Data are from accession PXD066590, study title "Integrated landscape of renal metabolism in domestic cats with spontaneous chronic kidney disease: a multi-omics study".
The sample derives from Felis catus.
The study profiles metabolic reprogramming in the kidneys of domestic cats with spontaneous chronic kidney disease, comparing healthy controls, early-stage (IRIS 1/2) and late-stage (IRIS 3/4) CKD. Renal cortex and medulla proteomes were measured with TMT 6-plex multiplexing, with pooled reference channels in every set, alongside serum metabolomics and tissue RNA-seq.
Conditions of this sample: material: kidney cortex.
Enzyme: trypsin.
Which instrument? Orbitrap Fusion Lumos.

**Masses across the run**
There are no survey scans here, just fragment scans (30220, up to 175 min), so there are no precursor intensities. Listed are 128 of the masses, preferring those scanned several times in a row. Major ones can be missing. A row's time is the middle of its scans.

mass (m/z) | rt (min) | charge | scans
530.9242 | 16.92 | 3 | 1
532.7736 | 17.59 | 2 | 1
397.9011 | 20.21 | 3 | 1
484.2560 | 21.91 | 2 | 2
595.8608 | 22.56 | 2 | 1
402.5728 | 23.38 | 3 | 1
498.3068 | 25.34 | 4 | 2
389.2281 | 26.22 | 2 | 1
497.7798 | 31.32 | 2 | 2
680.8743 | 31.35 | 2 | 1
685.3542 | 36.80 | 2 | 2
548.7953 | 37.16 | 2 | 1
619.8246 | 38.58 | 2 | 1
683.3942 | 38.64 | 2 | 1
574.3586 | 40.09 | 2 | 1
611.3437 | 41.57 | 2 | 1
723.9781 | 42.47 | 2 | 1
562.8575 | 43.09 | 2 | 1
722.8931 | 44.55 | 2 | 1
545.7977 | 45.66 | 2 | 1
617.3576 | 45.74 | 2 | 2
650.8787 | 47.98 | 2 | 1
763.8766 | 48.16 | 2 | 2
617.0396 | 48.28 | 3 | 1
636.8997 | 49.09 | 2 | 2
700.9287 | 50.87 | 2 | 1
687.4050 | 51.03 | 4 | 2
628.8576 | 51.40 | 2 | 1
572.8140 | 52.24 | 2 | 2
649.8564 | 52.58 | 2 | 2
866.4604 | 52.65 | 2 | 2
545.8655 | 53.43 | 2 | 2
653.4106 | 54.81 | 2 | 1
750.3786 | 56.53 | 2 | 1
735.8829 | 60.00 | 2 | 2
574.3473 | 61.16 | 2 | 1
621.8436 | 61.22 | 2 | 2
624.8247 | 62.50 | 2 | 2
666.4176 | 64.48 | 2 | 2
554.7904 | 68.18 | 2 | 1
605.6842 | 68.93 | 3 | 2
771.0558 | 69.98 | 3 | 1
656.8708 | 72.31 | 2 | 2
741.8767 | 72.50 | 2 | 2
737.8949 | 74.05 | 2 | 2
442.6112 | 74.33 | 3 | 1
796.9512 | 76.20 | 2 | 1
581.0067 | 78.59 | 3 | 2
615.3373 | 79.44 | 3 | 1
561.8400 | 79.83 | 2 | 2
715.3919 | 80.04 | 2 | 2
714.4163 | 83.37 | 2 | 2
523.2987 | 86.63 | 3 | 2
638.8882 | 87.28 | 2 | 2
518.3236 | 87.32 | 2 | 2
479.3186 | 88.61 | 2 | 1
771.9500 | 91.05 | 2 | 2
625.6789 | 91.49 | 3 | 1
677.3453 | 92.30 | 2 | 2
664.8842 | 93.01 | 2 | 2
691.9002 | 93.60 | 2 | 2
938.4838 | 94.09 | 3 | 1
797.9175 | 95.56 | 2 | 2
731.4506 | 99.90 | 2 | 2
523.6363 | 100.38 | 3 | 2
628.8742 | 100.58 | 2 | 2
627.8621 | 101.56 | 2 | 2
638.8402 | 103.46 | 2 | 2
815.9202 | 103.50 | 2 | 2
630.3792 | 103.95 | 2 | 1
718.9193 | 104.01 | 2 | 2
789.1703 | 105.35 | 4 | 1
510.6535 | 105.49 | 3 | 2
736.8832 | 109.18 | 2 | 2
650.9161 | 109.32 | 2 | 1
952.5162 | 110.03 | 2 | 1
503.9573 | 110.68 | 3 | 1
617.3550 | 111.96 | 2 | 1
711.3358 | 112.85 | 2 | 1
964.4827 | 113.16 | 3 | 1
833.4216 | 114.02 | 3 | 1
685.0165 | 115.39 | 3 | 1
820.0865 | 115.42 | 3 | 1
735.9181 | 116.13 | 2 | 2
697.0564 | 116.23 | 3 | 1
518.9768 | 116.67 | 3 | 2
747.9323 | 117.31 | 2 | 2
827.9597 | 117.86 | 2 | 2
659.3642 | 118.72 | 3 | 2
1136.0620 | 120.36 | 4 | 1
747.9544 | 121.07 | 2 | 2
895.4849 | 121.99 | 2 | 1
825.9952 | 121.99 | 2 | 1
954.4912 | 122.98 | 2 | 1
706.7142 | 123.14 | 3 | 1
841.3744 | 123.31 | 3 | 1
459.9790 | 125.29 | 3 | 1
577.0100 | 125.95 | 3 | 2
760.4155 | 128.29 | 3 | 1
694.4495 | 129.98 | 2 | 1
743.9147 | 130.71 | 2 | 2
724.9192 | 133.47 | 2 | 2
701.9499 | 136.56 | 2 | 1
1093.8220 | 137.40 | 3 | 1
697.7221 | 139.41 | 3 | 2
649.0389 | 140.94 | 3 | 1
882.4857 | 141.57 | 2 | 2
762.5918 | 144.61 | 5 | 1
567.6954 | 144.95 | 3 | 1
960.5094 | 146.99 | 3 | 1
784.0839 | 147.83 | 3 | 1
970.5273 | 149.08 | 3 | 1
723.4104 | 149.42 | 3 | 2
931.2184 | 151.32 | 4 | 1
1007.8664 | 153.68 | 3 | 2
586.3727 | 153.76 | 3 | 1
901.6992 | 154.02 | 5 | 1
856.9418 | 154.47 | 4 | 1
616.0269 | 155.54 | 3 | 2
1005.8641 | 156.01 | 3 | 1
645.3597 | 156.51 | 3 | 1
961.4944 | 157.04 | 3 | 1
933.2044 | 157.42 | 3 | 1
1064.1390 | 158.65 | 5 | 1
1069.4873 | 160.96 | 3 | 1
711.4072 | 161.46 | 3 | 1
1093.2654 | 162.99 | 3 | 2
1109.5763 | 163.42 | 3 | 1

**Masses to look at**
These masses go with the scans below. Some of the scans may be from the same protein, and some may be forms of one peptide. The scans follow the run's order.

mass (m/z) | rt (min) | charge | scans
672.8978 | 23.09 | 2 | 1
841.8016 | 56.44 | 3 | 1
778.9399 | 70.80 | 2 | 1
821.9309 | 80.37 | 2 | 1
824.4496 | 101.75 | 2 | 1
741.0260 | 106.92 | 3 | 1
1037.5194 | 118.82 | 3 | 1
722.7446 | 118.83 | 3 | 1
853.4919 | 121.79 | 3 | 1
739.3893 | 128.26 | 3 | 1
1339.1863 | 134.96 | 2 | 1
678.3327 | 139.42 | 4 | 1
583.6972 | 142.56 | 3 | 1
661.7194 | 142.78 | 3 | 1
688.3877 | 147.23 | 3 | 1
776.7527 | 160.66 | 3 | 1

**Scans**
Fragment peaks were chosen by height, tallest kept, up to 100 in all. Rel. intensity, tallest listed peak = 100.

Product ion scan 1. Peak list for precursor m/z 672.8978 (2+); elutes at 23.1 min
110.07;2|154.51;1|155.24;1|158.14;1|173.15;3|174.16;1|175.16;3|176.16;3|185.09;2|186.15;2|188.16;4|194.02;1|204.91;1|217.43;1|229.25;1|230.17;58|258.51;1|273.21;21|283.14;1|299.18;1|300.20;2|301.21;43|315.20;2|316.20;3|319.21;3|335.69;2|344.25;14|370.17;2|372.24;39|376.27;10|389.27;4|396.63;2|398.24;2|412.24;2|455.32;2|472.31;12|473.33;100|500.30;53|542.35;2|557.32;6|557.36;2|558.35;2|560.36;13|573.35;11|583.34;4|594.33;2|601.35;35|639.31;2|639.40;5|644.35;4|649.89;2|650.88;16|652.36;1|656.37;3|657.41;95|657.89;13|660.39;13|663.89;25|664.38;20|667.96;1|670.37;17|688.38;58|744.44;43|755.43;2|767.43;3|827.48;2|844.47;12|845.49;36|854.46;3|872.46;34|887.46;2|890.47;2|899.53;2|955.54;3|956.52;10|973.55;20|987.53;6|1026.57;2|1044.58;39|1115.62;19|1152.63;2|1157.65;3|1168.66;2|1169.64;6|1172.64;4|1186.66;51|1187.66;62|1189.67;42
Sequence: (+229.16)-AAQTSPSPK(+229.16) 0.99
Source protein: ATP synthase subunit beta (ATP5F1B, A0ABI7XJT4)
Peak identities: 185.09 = internal SP; 230.17 = intact tag; 273.21 = a1; 301.21 = b1; 344.25 = a2; 372.24 = b2; 376.27 = y1; 455.32 = y2-H2O; 472.31 = a3; 473.33 = y2; 500.30 = b3; 542.35 = y3-H2O; 560.36 = y3; 573.35 = a4; 583.34 = b4-H2O; 601.35 = b4; 639.40 = y4-H2O; 657.41 = y4; 660.39 = a5; 663.89 = p-H2O++; 664.38 = p-NH3++; 670.37 = b5-H2O; 688.38 = b5; 744.44 = y5; 767.43 = b6-H2O; 827.48 = y6-H2O; 844.47 = a7; 845.49 = y6; 854.46 = b7-H2O; 872.46 = b7; 955.54 = y7-H2O; 956.52 = y7-NH3; 973.55 = y7; 1026.57 = y8-H2O; 1044.58 = y8

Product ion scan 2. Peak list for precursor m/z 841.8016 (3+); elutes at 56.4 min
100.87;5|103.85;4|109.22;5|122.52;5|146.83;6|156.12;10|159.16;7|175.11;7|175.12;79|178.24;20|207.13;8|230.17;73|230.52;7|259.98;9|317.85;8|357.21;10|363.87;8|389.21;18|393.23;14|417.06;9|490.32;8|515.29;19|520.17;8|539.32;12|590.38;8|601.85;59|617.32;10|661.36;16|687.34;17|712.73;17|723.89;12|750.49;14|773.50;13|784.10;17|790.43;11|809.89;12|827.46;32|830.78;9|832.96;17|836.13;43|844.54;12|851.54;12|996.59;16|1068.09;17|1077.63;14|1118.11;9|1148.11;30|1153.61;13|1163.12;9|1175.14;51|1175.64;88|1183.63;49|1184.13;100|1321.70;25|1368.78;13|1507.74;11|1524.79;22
Sequence: (+229.16)-YK(+229.16)TPEEDVK(+229.16)EVEVDR 0.99
Source protein: Collagen type XII alpha 1 chain (COL12A1, A0ABI7XGY5)
Peak identities: 175.12 = y1; 230.17 = intact tag; 389.21 = y3; 393.23 = b1; 539.32 = b5++; 601.85 = y8++; 617.32 = y5; 661.36 = b7++; 723.89 = y10++; 750.49 = b2; 836.13 = p-NH3+++; 851.54 = b3; 1068.09 = b12++; 1077.63 = b5; 1175.14 = b14++; 1175.64 = b14++ 13C; 1321.70 = b7

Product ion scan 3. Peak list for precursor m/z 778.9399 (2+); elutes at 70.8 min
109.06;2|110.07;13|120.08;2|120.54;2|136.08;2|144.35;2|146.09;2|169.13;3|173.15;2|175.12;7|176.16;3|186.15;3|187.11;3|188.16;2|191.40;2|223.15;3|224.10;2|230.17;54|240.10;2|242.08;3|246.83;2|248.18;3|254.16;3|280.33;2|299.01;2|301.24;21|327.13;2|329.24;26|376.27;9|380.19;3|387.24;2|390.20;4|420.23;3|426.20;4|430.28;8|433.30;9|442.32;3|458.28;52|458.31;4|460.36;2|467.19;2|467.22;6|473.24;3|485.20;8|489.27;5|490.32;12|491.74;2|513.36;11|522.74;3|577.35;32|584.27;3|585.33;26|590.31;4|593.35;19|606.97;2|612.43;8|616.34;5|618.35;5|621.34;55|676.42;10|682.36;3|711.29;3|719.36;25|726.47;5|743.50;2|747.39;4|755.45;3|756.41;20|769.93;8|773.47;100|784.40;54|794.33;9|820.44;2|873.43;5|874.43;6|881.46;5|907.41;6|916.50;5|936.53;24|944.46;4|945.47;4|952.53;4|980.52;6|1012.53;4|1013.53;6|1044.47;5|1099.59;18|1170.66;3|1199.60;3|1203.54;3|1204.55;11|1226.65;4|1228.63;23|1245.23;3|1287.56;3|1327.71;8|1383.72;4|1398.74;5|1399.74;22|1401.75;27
Sequence: (+229.16)-VEYYPVSGGK(+229.16) 0.99
Source protein: Collagen type XII alpha 1 chain (COL12A1, A0ABI7XGY5)
Peak identities: 136.08 = Imm-Y; 187.11 = internal VS; 230.17 = intact tag; 301.24 = a1; 329.24 = b1; 376.27 = y1; 387.24 = y6++; 430.28 = a2; 433.30 = y2; 458.28 = b2; 490.32 = y3; 577.35 = y4; 593.35 = a3; 621.34 = b3; 676.42 = y5; 755.45 = y6-H2O; 756.41 = a4; 769.93 = p-H2O++; 773.47 = y6; 784.40 = b4; 881.46 = b5; 936.53 = y7; 952.53 = a6; 980.52 = b6; 1099.59 = y8; 1228.63 = y9

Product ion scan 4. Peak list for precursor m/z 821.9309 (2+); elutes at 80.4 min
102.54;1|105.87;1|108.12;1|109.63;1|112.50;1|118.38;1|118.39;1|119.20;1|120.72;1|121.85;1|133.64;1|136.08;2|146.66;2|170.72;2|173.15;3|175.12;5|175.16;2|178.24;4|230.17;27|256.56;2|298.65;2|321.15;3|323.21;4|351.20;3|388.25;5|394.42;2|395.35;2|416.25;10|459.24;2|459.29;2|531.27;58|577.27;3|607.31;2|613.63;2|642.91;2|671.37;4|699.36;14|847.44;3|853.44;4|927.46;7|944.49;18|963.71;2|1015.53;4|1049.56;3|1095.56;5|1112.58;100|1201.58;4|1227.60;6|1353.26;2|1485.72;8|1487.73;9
Sequence: (+229.16)-WDPAPGPVQQYR 0.99
Source protein: Collagen type XII alpha 1 chain (COL12A1, A0ABI7XGY5)
Peak identities: 136.08 = Imm-Y; 175.12 = y1; 230.17 = intact tag; 321.15 = y2-NH3; 351.20 = internal PGPV; 388.25 = a1; 416.25 = b1; 531.27 = b2; 577.27 = y4-NH3; 607.31 = internal PGPVQQ; 671.37 = a4; 699.36 = b4; 847.44 = y7; 853.44 = b6; 927.46 = y8-NH3; 944.49 = y8; 1015.53 = y9; 1049.56 = b8; 1095.56 = y10-NH3; 1112.58 = y10; 1227.60 = y11

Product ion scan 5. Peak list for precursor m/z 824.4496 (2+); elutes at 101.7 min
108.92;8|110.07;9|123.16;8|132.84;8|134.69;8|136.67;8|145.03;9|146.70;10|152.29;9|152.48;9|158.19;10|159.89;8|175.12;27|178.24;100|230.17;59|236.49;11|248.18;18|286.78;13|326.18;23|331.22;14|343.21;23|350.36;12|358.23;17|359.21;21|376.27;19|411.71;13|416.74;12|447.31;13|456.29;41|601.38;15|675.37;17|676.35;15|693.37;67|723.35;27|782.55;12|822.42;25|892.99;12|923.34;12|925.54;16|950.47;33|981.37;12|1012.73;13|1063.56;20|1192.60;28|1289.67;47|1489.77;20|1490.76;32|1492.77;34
Sequence: (+229.16)-ESYNVQLELPAR 0.99
Source protein: Nidogen 2 (NID2, A0ABI7WFQ2)
Peak identities: 175.12 = y1; 230.17 = intact tag; 326.18 = y3-NH3; 331.22 = a1; 343.21 = y3; 359.21 = b1; 456.29 = y4; 723.35 = b4; 822.42 = b5; 925.54 = y8; 950.47 = b6; 1063.56 = b7; 1192.60 = b8; 1289.67 = y11

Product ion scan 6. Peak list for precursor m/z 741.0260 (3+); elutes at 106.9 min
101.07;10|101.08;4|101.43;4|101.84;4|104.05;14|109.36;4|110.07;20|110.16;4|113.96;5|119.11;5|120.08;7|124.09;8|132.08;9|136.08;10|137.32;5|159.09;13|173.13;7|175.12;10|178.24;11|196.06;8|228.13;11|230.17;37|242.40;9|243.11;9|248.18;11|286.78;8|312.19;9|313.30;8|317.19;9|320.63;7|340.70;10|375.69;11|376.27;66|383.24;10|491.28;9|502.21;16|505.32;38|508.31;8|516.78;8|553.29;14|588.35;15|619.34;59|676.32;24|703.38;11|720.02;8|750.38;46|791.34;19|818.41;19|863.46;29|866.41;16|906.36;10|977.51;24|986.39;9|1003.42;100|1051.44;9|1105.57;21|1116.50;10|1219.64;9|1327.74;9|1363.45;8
Sequence: (+229.16)-FNQMLNQIPN(+0.98)DYHSNR 0.99
Source protein: Collagen type XII alpha 1 chain (COL12A1, A0ABI7XGY5)
Peak identities: 101.07 = Imm-Q; 104.05 = Imm-M; 110.07 = Imm-H; 120.08 = Imm-F; 136.08 = Imm-Y; 175.12 = y1; 228.13 = internal LN; 230.17 = intact tag; 243.11 = internal NQ; 491.28 = b2; 502.21 = y8++; 619.34 = b3; 676.32 = y5; 750.38 = b4; 791.34 = y6; 863.46 = b5; 906.36 = y7; 977.51 = b6; 986.39 = y8-NH3; 1003.42 = y8; 1105.57 = b7; 1116.50 = y9

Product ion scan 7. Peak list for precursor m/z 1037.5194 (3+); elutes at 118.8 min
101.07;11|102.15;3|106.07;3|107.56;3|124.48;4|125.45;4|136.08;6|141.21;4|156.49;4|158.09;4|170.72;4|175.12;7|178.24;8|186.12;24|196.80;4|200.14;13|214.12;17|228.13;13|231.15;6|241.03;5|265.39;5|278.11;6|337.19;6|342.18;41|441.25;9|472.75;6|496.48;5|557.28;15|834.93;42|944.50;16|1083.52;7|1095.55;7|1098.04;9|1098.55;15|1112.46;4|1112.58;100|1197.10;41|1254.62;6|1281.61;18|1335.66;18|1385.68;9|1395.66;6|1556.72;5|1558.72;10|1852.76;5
Against scan 4, this peptide measures about 1467.69 Da heavier. Recurring here: scan 4's y1, y8 and y10.
Sequence: NVQVYNPTPNSLDVRWDPAPGPVQQYR 0.90
Source protein: Collagen type XII alpha 1 chain (COL12A1, A0ABI7XGY5)
Peak identities: 101.07 = Imm-Q; 136.08 = Imm-Y; 158.09 = y1-NH3; 175.12 = y1; 186.12 = a2; 200.14 = internal VQ-CO; 214.12 = b2; 228.13 = internal VQ; 278.11 = internal YN; 342.18 = b3; 441.25 = b4; 472.75 = y8++; 557.28 = internal DVRW; 834.93 = y14++; 944.50 = y8; 1095.55 = y10-NH3; 1098.04 = y19++; 1098.55 = y19++ 13C; 1112.58 = y10; 1197.10 = y21++; 1335.66 = y23++

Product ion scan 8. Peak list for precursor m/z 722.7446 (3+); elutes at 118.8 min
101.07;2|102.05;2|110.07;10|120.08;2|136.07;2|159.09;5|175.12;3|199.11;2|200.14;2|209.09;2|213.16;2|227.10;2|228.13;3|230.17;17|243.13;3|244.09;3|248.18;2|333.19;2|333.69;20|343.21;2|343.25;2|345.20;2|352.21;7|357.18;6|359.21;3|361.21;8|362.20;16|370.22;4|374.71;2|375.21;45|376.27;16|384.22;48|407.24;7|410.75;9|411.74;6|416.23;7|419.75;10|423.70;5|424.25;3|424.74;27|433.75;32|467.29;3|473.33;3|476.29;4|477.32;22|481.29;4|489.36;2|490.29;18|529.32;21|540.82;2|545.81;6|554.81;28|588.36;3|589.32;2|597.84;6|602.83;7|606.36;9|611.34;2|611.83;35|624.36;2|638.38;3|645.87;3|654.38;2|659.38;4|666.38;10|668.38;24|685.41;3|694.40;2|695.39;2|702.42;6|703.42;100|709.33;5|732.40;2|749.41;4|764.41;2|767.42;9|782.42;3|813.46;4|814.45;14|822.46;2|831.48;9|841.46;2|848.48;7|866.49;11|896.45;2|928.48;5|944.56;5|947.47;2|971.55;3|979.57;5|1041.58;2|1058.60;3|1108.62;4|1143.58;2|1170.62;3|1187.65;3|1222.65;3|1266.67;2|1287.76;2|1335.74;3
Sequence: (+229.16)-DAIHTVIENLQPETK(+229.16) 0.99
Source protein: Collagen type XII alpha 1 chain (COL12A1, A0ABI7XGY5)
Peak identities: 101.07 = Imm-Q; 102.05 = Imm-E; 110.07 = Imm-H; 199.11 = internal PE-CO; 200.14 = internal NL-CO; 209.09 = internal PE-H2O; 213.16 = internal VI; 227.10 = internal PE; 228.13 = internal NL; 230.17 = intact tag; 243.13 = internal IE; 244.09 = internal EN; 333.69 = b4++; 343.21 = y4-H2O++; 345.20 = b1; 352.21 = y4++; 357.18 = internal IEN; 375.21 = b5-H2O++; 376.27 = y1; 384.22 = b5++; 407.24 = y5-H2O++; 416.23 = b2; 424.74 = b6-H2O++; 433.75 = b6++; 477.32 = y2; 481.29 = b7-H2O++; 490.29 = b7++; 529.32 = b3; 545.81 = b8-H2O++; 554.81 = b8++; 588.36 = y3-H2O; 602.83 = b9-H2O++; 606.36 = y3; 611.83 = b9++; 638.38 = a4; 666.38 = b4; 668.38 = b10++; 685.41 = y4-H2O; 703.42 = y4; 732.40 = b11++; 749.41 = b5-H2O; 767.42 = b5; 813.46 = y5-H2O; 814.45 = y5-NH3; 831.48 = y5; 848.48 = b6-H2O; 866.49 = b6; 944.56 = y6; 979.57 = b7; 1041.58 = y7-NH3; 1058.60 = y7; 1108.62 = b8; 1170.62 = y8-NH3; 1187.65 = y8; 1222.65 = b9; 1335.74 = b10

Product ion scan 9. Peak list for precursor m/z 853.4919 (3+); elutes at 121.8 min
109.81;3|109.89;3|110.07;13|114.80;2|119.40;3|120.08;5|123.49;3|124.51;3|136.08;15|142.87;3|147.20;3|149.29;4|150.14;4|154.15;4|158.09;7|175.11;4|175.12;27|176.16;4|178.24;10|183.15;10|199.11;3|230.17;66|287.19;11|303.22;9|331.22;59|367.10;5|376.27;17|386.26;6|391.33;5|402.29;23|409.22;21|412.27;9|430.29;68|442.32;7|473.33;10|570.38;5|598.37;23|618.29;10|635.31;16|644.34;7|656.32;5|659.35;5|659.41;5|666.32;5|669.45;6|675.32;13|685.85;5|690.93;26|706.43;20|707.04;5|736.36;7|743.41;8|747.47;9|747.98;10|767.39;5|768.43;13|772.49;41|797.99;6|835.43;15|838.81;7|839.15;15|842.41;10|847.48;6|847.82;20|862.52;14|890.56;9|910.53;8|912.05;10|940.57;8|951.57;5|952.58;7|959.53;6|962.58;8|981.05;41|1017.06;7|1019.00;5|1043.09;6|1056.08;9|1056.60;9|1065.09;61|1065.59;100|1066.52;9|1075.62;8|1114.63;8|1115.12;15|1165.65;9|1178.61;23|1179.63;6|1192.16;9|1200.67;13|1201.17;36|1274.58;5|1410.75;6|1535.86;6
Sequence: (+229.16)-TVPAPTNLK(+229.16)ITEVTPESFR 0.99
Source protein: Collagen type XII alpha 1 chain (COL12A1, A0ABI7XGY5)
Peak identities: 120.08 = Imm-F; 158.09 = y1-NH3; 175.12 = y1; 199.11 = internal PT; 230.17 = intact tag; 303.22 = a1; 331.22 = b1; 402.29 = a2; 409.22 = y3; 412.27 = b2-H2O; 430.29 = b2; 570.38 = a4; 598.37 = b4; 618.29 = y5-NH3; 635.31 = y5; 690.93 = b9++; 736.36 = y6; 747.47 = b10++; 747.98 = b10++ 13C; 768.43 = y11++; 797.99 = b11++; 835.43 = y7; 847.48 = p-H2O+++; 847.82 = p-NH3+++; 862.52 = b12++; 910.53 = b7; 912.05 = b13++; 962.58 = b14++; 981.05 = y15++; 1056.08 = y17-H2O++; 1065.09 = y17++; 1065.59 = y17++ 13C; 1075.62 = b16++; 1114.63 = y18++; 1115.12 = y18++ 13C; 1178.61 = y10; 1535.86 = y11

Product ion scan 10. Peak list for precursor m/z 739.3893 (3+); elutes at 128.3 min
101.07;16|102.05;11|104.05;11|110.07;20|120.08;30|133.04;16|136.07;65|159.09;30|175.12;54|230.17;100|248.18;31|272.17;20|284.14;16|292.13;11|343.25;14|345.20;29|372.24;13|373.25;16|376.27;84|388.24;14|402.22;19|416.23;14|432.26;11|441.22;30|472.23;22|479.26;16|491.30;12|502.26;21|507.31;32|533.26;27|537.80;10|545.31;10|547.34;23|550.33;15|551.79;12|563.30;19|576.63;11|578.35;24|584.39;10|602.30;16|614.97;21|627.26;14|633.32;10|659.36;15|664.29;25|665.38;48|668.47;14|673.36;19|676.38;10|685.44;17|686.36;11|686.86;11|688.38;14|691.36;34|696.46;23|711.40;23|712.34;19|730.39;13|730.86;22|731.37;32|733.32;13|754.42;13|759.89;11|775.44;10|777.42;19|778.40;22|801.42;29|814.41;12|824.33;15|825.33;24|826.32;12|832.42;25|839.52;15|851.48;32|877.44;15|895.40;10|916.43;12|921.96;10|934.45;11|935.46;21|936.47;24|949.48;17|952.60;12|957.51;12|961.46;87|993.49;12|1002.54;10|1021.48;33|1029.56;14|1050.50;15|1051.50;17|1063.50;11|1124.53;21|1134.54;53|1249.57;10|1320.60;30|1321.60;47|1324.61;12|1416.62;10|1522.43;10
Sequence: (+229.16)-DLSADTEYQISVSAMK(+229.16) 0.99
Source protein: Collagen type XII alpha 1 chain (COL12A1, A0ABI7XGY5)
Peak identities: 101.07 = Imm-Q; 102.05 = Imm-E; 104.05 = Imm-M; 136.07 = Imm-Y; 230.17 = intact tag; 345.20 = b1; 376.27 = y1; 507.31 = y2; 545.31 = b3; 578.35 = y3; 665.38 = y4; 731.37 = b5; 814.41 = b6-H2O; 832.42 = b6; 851.48 = y6; 936.47 = y15++; 961.46 = b7; 1124.53 = b8
Probably co-isolated: (+229.16)-DAFQWGSPWR (2+), giving 175.12 = y1; 416.23 = b2; 563.30 = b3; 602.30 = y5; 691.36 = b4; 877.44 = b5; 916.43 = y7; 934.45 = b6; 1021.48 = b7; 1063.50 = y8; 1134.54 = y9

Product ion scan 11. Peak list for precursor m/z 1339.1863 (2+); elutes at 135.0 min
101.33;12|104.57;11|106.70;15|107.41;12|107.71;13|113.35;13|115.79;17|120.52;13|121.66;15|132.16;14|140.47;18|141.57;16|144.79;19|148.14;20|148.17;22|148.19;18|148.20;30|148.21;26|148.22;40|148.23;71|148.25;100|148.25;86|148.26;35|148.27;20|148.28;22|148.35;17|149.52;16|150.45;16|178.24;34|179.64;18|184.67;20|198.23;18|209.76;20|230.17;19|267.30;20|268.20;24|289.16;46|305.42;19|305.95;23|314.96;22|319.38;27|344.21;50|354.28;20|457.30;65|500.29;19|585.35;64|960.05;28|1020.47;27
Sequence: (+229.16)-NLQPDTPYTVTVVPVYAEGDGGR 0.60 or another sequence or form 0.40
Source protein: Collagen type XII alpha 1 chain (COL12A1, A0ABI7XGY5), if the peptide is right
Peak identities: 230.17 = intact tag; 289.16 = y3; 344.21 = b1; 457.30 = b2; 585.35 = b3; 1020.47 = y10

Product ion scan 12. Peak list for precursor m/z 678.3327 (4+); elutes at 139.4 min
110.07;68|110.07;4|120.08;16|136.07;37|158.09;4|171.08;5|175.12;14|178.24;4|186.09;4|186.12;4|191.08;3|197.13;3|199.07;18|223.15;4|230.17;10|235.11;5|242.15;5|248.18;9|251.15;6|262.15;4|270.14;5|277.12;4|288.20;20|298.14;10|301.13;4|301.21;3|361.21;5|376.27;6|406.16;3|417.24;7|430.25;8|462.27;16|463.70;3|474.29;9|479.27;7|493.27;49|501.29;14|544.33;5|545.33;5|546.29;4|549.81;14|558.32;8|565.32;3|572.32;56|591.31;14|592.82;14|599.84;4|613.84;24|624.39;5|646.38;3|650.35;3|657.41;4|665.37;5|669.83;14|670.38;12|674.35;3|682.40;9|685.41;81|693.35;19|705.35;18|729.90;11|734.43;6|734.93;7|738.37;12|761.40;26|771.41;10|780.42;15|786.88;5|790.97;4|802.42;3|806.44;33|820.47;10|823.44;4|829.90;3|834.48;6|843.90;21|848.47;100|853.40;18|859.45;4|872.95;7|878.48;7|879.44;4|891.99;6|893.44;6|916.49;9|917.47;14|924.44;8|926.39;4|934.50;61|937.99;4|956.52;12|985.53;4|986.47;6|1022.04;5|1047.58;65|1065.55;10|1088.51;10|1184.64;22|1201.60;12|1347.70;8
Sequence: (+229.16)-MIATDPDDIHAYNVADFESLSR at M+1 0.99
Source protein: Collagen type XII alpha 1 chain (COL12A1, A0ABI7XGY5)
Peak identities: 110.07 = Imm-H; 120.08 = Imm-F; 136.07 = Imm-Y; 158.09 = y1-NH3; 175.12 = y1; 230.17 = intact tag; 262.15 = y2; 361.21 = b1; 462.27 = y4; 474.29 = b2; 545.33 = b3; 591.31 = y5; 646.38 = b4; 669.83 = b10++; 705.35 = b11++; 738.37 = y6; 761.40 = b5; 786.88 = b12++; 843.90 = b13++; 853.40 = y7; 893.44 = b14++; 924.44 = y8; 986.47 = b16++; 1088.51 = b8; 1201.60 = b9

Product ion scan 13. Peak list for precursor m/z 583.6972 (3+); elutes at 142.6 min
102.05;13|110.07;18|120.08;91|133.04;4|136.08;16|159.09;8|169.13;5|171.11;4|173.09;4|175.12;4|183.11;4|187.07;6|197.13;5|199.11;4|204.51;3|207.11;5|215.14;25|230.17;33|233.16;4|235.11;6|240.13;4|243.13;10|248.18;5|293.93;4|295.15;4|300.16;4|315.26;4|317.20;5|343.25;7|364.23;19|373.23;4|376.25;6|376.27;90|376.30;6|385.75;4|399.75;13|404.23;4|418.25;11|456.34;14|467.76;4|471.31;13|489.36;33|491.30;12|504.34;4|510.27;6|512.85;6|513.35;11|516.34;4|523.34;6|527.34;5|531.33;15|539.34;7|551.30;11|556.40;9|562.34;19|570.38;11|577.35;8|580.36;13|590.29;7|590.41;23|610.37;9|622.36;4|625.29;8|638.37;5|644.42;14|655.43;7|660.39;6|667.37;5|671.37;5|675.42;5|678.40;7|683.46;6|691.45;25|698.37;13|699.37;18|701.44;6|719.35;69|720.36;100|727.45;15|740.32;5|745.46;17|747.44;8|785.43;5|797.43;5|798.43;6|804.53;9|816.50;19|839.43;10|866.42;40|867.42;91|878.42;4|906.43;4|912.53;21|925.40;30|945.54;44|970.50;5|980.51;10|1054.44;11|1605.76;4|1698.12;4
Sequence: (+229.16)-VTTLTAELTTLK(+229.16) 0.99
Source protein: Nuclear mitotic apparatus protein 1 N-terminal hook domain-containing protein (NUMA1, A0ABI8A9V2)
Peak identities: 102.05 = Imm-E; 230.17 = intact tag; 376.27 = y1; 489.36 = y2; 531.33 = b3; 590.41 = y3; 644.42 = b4; 691.45 = y4; 727.45 = b5-H2O; 745.46 = b5; 804.53 = y5; 816.50 = b6; 945.54 = b7

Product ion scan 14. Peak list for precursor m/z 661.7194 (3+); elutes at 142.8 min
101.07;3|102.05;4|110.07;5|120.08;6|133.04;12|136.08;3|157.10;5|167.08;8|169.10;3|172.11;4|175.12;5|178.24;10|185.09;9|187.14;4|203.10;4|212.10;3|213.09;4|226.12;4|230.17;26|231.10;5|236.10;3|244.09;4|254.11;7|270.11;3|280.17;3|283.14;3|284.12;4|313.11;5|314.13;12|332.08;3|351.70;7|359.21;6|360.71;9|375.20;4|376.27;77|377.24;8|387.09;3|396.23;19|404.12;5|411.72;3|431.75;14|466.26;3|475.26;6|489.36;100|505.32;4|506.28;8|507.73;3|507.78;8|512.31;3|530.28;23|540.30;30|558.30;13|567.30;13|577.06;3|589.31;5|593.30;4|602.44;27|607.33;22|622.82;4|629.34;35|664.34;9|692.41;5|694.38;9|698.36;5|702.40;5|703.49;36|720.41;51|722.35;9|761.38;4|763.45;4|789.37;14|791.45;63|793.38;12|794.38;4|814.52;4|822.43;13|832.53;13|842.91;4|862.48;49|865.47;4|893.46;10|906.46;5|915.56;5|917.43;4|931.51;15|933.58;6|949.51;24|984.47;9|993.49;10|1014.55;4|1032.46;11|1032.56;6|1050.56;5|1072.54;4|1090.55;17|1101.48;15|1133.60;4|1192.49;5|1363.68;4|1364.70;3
Sequence: (+229.16)-EFTLAASTTETLLK(+229.16) 0.99
Source protein: Collagen type XII alpha 1 chain (COL12A1, A0ABI7XGY5)
Peak identities: 102.05 = Imm-E; 120.08 = Imm-F; 185.09 = internal TT-H2O; 203.10 = internal TT; 213.09 = internal TE-H2O; 230.17 = intact tag; 231.10 = internal TE; 359.21 = b1; 376.27 = y1; 489.36 = y2; 506.28 = b2; 589.31 = b3-H2O; 602.44 = y3; 607.33 = b3; 692.41 = a4; 702.40 = b4-H2O; 703.49 = y4; 720.41 = b4; 763.45 = a5; 791.45 = b5; 814.52 = y5-H2O; 832.53 = y5; 862.48 = b6; 915.56 = y6-H2O; 931.51 = b7-H2O; 933.58 = y6; 949.51 = b7; 1032.56 = b8-H2O; 1050.56 = b8; 1133.60 = b9-H2O; 1363.68 = b11-H2O

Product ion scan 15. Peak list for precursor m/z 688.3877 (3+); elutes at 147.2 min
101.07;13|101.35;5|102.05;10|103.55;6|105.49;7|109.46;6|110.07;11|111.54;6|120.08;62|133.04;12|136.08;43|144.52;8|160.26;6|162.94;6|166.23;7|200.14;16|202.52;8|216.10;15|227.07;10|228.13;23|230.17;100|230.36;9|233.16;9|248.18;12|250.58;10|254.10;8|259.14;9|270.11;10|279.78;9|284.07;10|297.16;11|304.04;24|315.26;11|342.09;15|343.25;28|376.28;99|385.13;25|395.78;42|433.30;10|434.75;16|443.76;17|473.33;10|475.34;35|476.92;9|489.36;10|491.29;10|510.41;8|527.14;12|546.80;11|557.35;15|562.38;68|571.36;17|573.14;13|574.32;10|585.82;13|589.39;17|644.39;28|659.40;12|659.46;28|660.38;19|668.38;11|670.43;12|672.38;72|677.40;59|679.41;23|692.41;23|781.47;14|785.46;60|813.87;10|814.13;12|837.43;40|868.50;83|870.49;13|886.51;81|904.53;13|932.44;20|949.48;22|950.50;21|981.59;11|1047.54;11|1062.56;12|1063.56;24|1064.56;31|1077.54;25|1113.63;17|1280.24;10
Sequence: (+229.16)-IVDDLTINLC(+57.02)N(+0.98)SVK(+229.16) 0.99
Source protein: Collagen type XII alpha 1 chain (COL12A1, A0ABI7XGY5)
Peak identities: 133.04 = Imm-C(cam); 200.14 = internal IN-CO; 228.13 = internal IN; 230.17 = intact tag; 315.26 = a1; 343.25 = b1; 376.28 = y1; 475.34 = y2; 557.35 = b3; 562.38 = y3; 660.38 = y4-NH3; 672.38 = b4; 677.40 = y4; 785.46 = b5; 837.43 = y5; 868.50 = b6-H2O; 886.51 = b6; 1047.54 = y7-NH3; 1064.56 = y7; 1113.63 = b8

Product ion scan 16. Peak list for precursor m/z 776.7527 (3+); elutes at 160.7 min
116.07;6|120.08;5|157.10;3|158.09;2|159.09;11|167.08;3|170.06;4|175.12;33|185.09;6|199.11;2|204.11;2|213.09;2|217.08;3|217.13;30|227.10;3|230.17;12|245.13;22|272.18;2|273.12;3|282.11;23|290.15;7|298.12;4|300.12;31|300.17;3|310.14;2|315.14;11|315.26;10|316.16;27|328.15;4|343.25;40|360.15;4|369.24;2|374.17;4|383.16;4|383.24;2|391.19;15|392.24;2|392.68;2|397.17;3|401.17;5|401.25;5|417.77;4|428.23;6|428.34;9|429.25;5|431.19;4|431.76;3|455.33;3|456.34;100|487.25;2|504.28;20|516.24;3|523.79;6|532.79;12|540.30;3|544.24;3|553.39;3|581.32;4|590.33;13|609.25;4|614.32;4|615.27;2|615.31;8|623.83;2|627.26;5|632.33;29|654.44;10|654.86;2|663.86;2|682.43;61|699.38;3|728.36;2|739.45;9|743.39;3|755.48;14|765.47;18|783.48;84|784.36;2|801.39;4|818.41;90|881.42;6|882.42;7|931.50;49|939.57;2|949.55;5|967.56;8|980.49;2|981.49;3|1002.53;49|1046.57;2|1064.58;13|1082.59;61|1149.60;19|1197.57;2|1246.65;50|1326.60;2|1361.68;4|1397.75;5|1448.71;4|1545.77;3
Sequence: (+229.16)-LLPETPSDPFAIWQITDR 0.99
Source protein: Collagen type XII alpha 1 chain (COL12A1, A0ABI7XGY5)
Peak identities: 120.08 = Imm-F; 157.10 = internal PS-CO; 158.09 = y1-NH3; 159.09 = Imm-W; 167.08 = internal PS-H2O; 175.12 = y1; 185.09 = internal PS; 199.11 = internal TP; 213.09 = internal DP; 217.08 = internal TD; 217.13 = internal PF-CO; 227.10 = internal PE; 230.17 = intact tag; 245.13 = internal PF; 272.18 = internal IW-CO; 273.12 = y2-NH3; 282.11 = internal PSD-H2O; 290.15 = y2; 300.12 = internal PSD; 300.17 = internal IW; 310.14 = internal PET-H2O; 315.14 = internal WQ; 315.26 = a1; 316.16 = internal PFA; 328.15 = internal PET; 343.25 = b1; 360.15 = internal DPF; 374.17 = y3-NH3; 391.19 = y3; 397.17 = internal PSDP; 401.17 = internal TPSD; 428.23 = internal IWQ; 428.34 = a2; 429.25 = internal PFAI; 431.19 = internal DPFA; 456.34 = b2; 487.25 = y4-NH3; 504.28 = y4; 544.24 = internal PSDPF; 553.39 = b3; 614.32 = y5-H2O; 615.31 = y5-NH3; 623.83 = y10++; 627.26 = internal PETPSD; 632.33 = y5; 654.44 = a4; 682.43 = b4; 743.39 = internal PFAIWQ; 755.48 = a5; 765.47 = b5-H2O; 783.48 = b5; 801.39 = y6-NH3; 818.41 = y6; 931.50 = y7; 939.57 = a7; 949.55 = b7-H2O; 967.56 = b7; 1002.53 = y8; 1064.58 = b8-H2O; 1082.59 = b8; 1149.60 = y9; 1246.65 = y10; 1361.68 = y11; 1397.75 = b11; 1448.71 = y12; 1545.77 = y13

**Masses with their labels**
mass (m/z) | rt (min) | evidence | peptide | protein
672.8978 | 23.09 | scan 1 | (+229.16)-AAQTSPSPK(+229.16) | ATP5F1B
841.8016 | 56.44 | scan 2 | (+229.16)-YK(+229.16)TPEEDVK(+229.16)EVEVDR | COL12A1
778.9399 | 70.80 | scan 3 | (+229.16)-VEYYPVSGGK(+229.16) | COL12A1
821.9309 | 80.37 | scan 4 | (+229.16)-WDPAPGPVQQYR | COL12A1
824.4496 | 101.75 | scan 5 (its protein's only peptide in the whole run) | (+229.16)-ESYNVQLELPAR | NID2 (rests on one peptide)
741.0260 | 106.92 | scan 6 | (+229.16)-FNQMLNQIPN(+0.98)DYHSNR | COL12A1
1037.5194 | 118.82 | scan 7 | NVQVYNPTPNSLDVRWDPAPGPVQQYR | COL12A1
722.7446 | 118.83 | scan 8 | (+229.16)-DAIHTVIENLQPETK(+229.16) | COL12A1
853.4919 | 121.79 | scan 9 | (+229.16)-TVPAPTNLK(+229.16)ITEVTPESFR | COL12A1
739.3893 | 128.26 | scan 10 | (+229.16)-DLSADTEYQISVSAMK(+229.16) | COL12A1
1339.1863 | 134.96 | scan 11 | (+229.16)-NLQPDTPYTVTVVPVYAEGDGGR (uncertain) | COL12A1, if the peptide is right
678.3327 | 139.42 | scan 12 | (+229.16)-MIATDPDDIHAYNVADFESLSR at M+1 | COL12A1
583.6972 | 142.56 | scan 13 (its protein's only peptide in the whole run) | (+229.16)-VTTLTAELTTLK(+229.16) | NUMA1 (rests on one peptide)
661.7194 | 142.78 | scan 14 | (+229.16)-EFTLAASTTETLLK(+229.16) | COL12A1
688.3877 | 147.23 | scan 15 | (+229.16)-IVDDLTINLC(+57.02)N(+0.98)SVK(+229.16) | COL12A1
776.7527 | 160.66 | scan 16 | (+229.16)-LLPETPSDPFAIWQITDR | COL12A1

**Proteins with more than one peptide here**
- Scans 2, 3, 4, 6, 7, 8, 9, 10, 12, 14, 15 and 16: 12 peptides of Collagen type XII alpha 1 chain (COL12A1, A0ABI7XGY5). These scans cover residues 69-82, 393-408, 956-970, 1345-1380, 1417-1426, 1600-1614, 1653-1671, 1938-1964, 2584-2601 and 2922-2937 of its 3062 residues. Scan 11 may belong here too.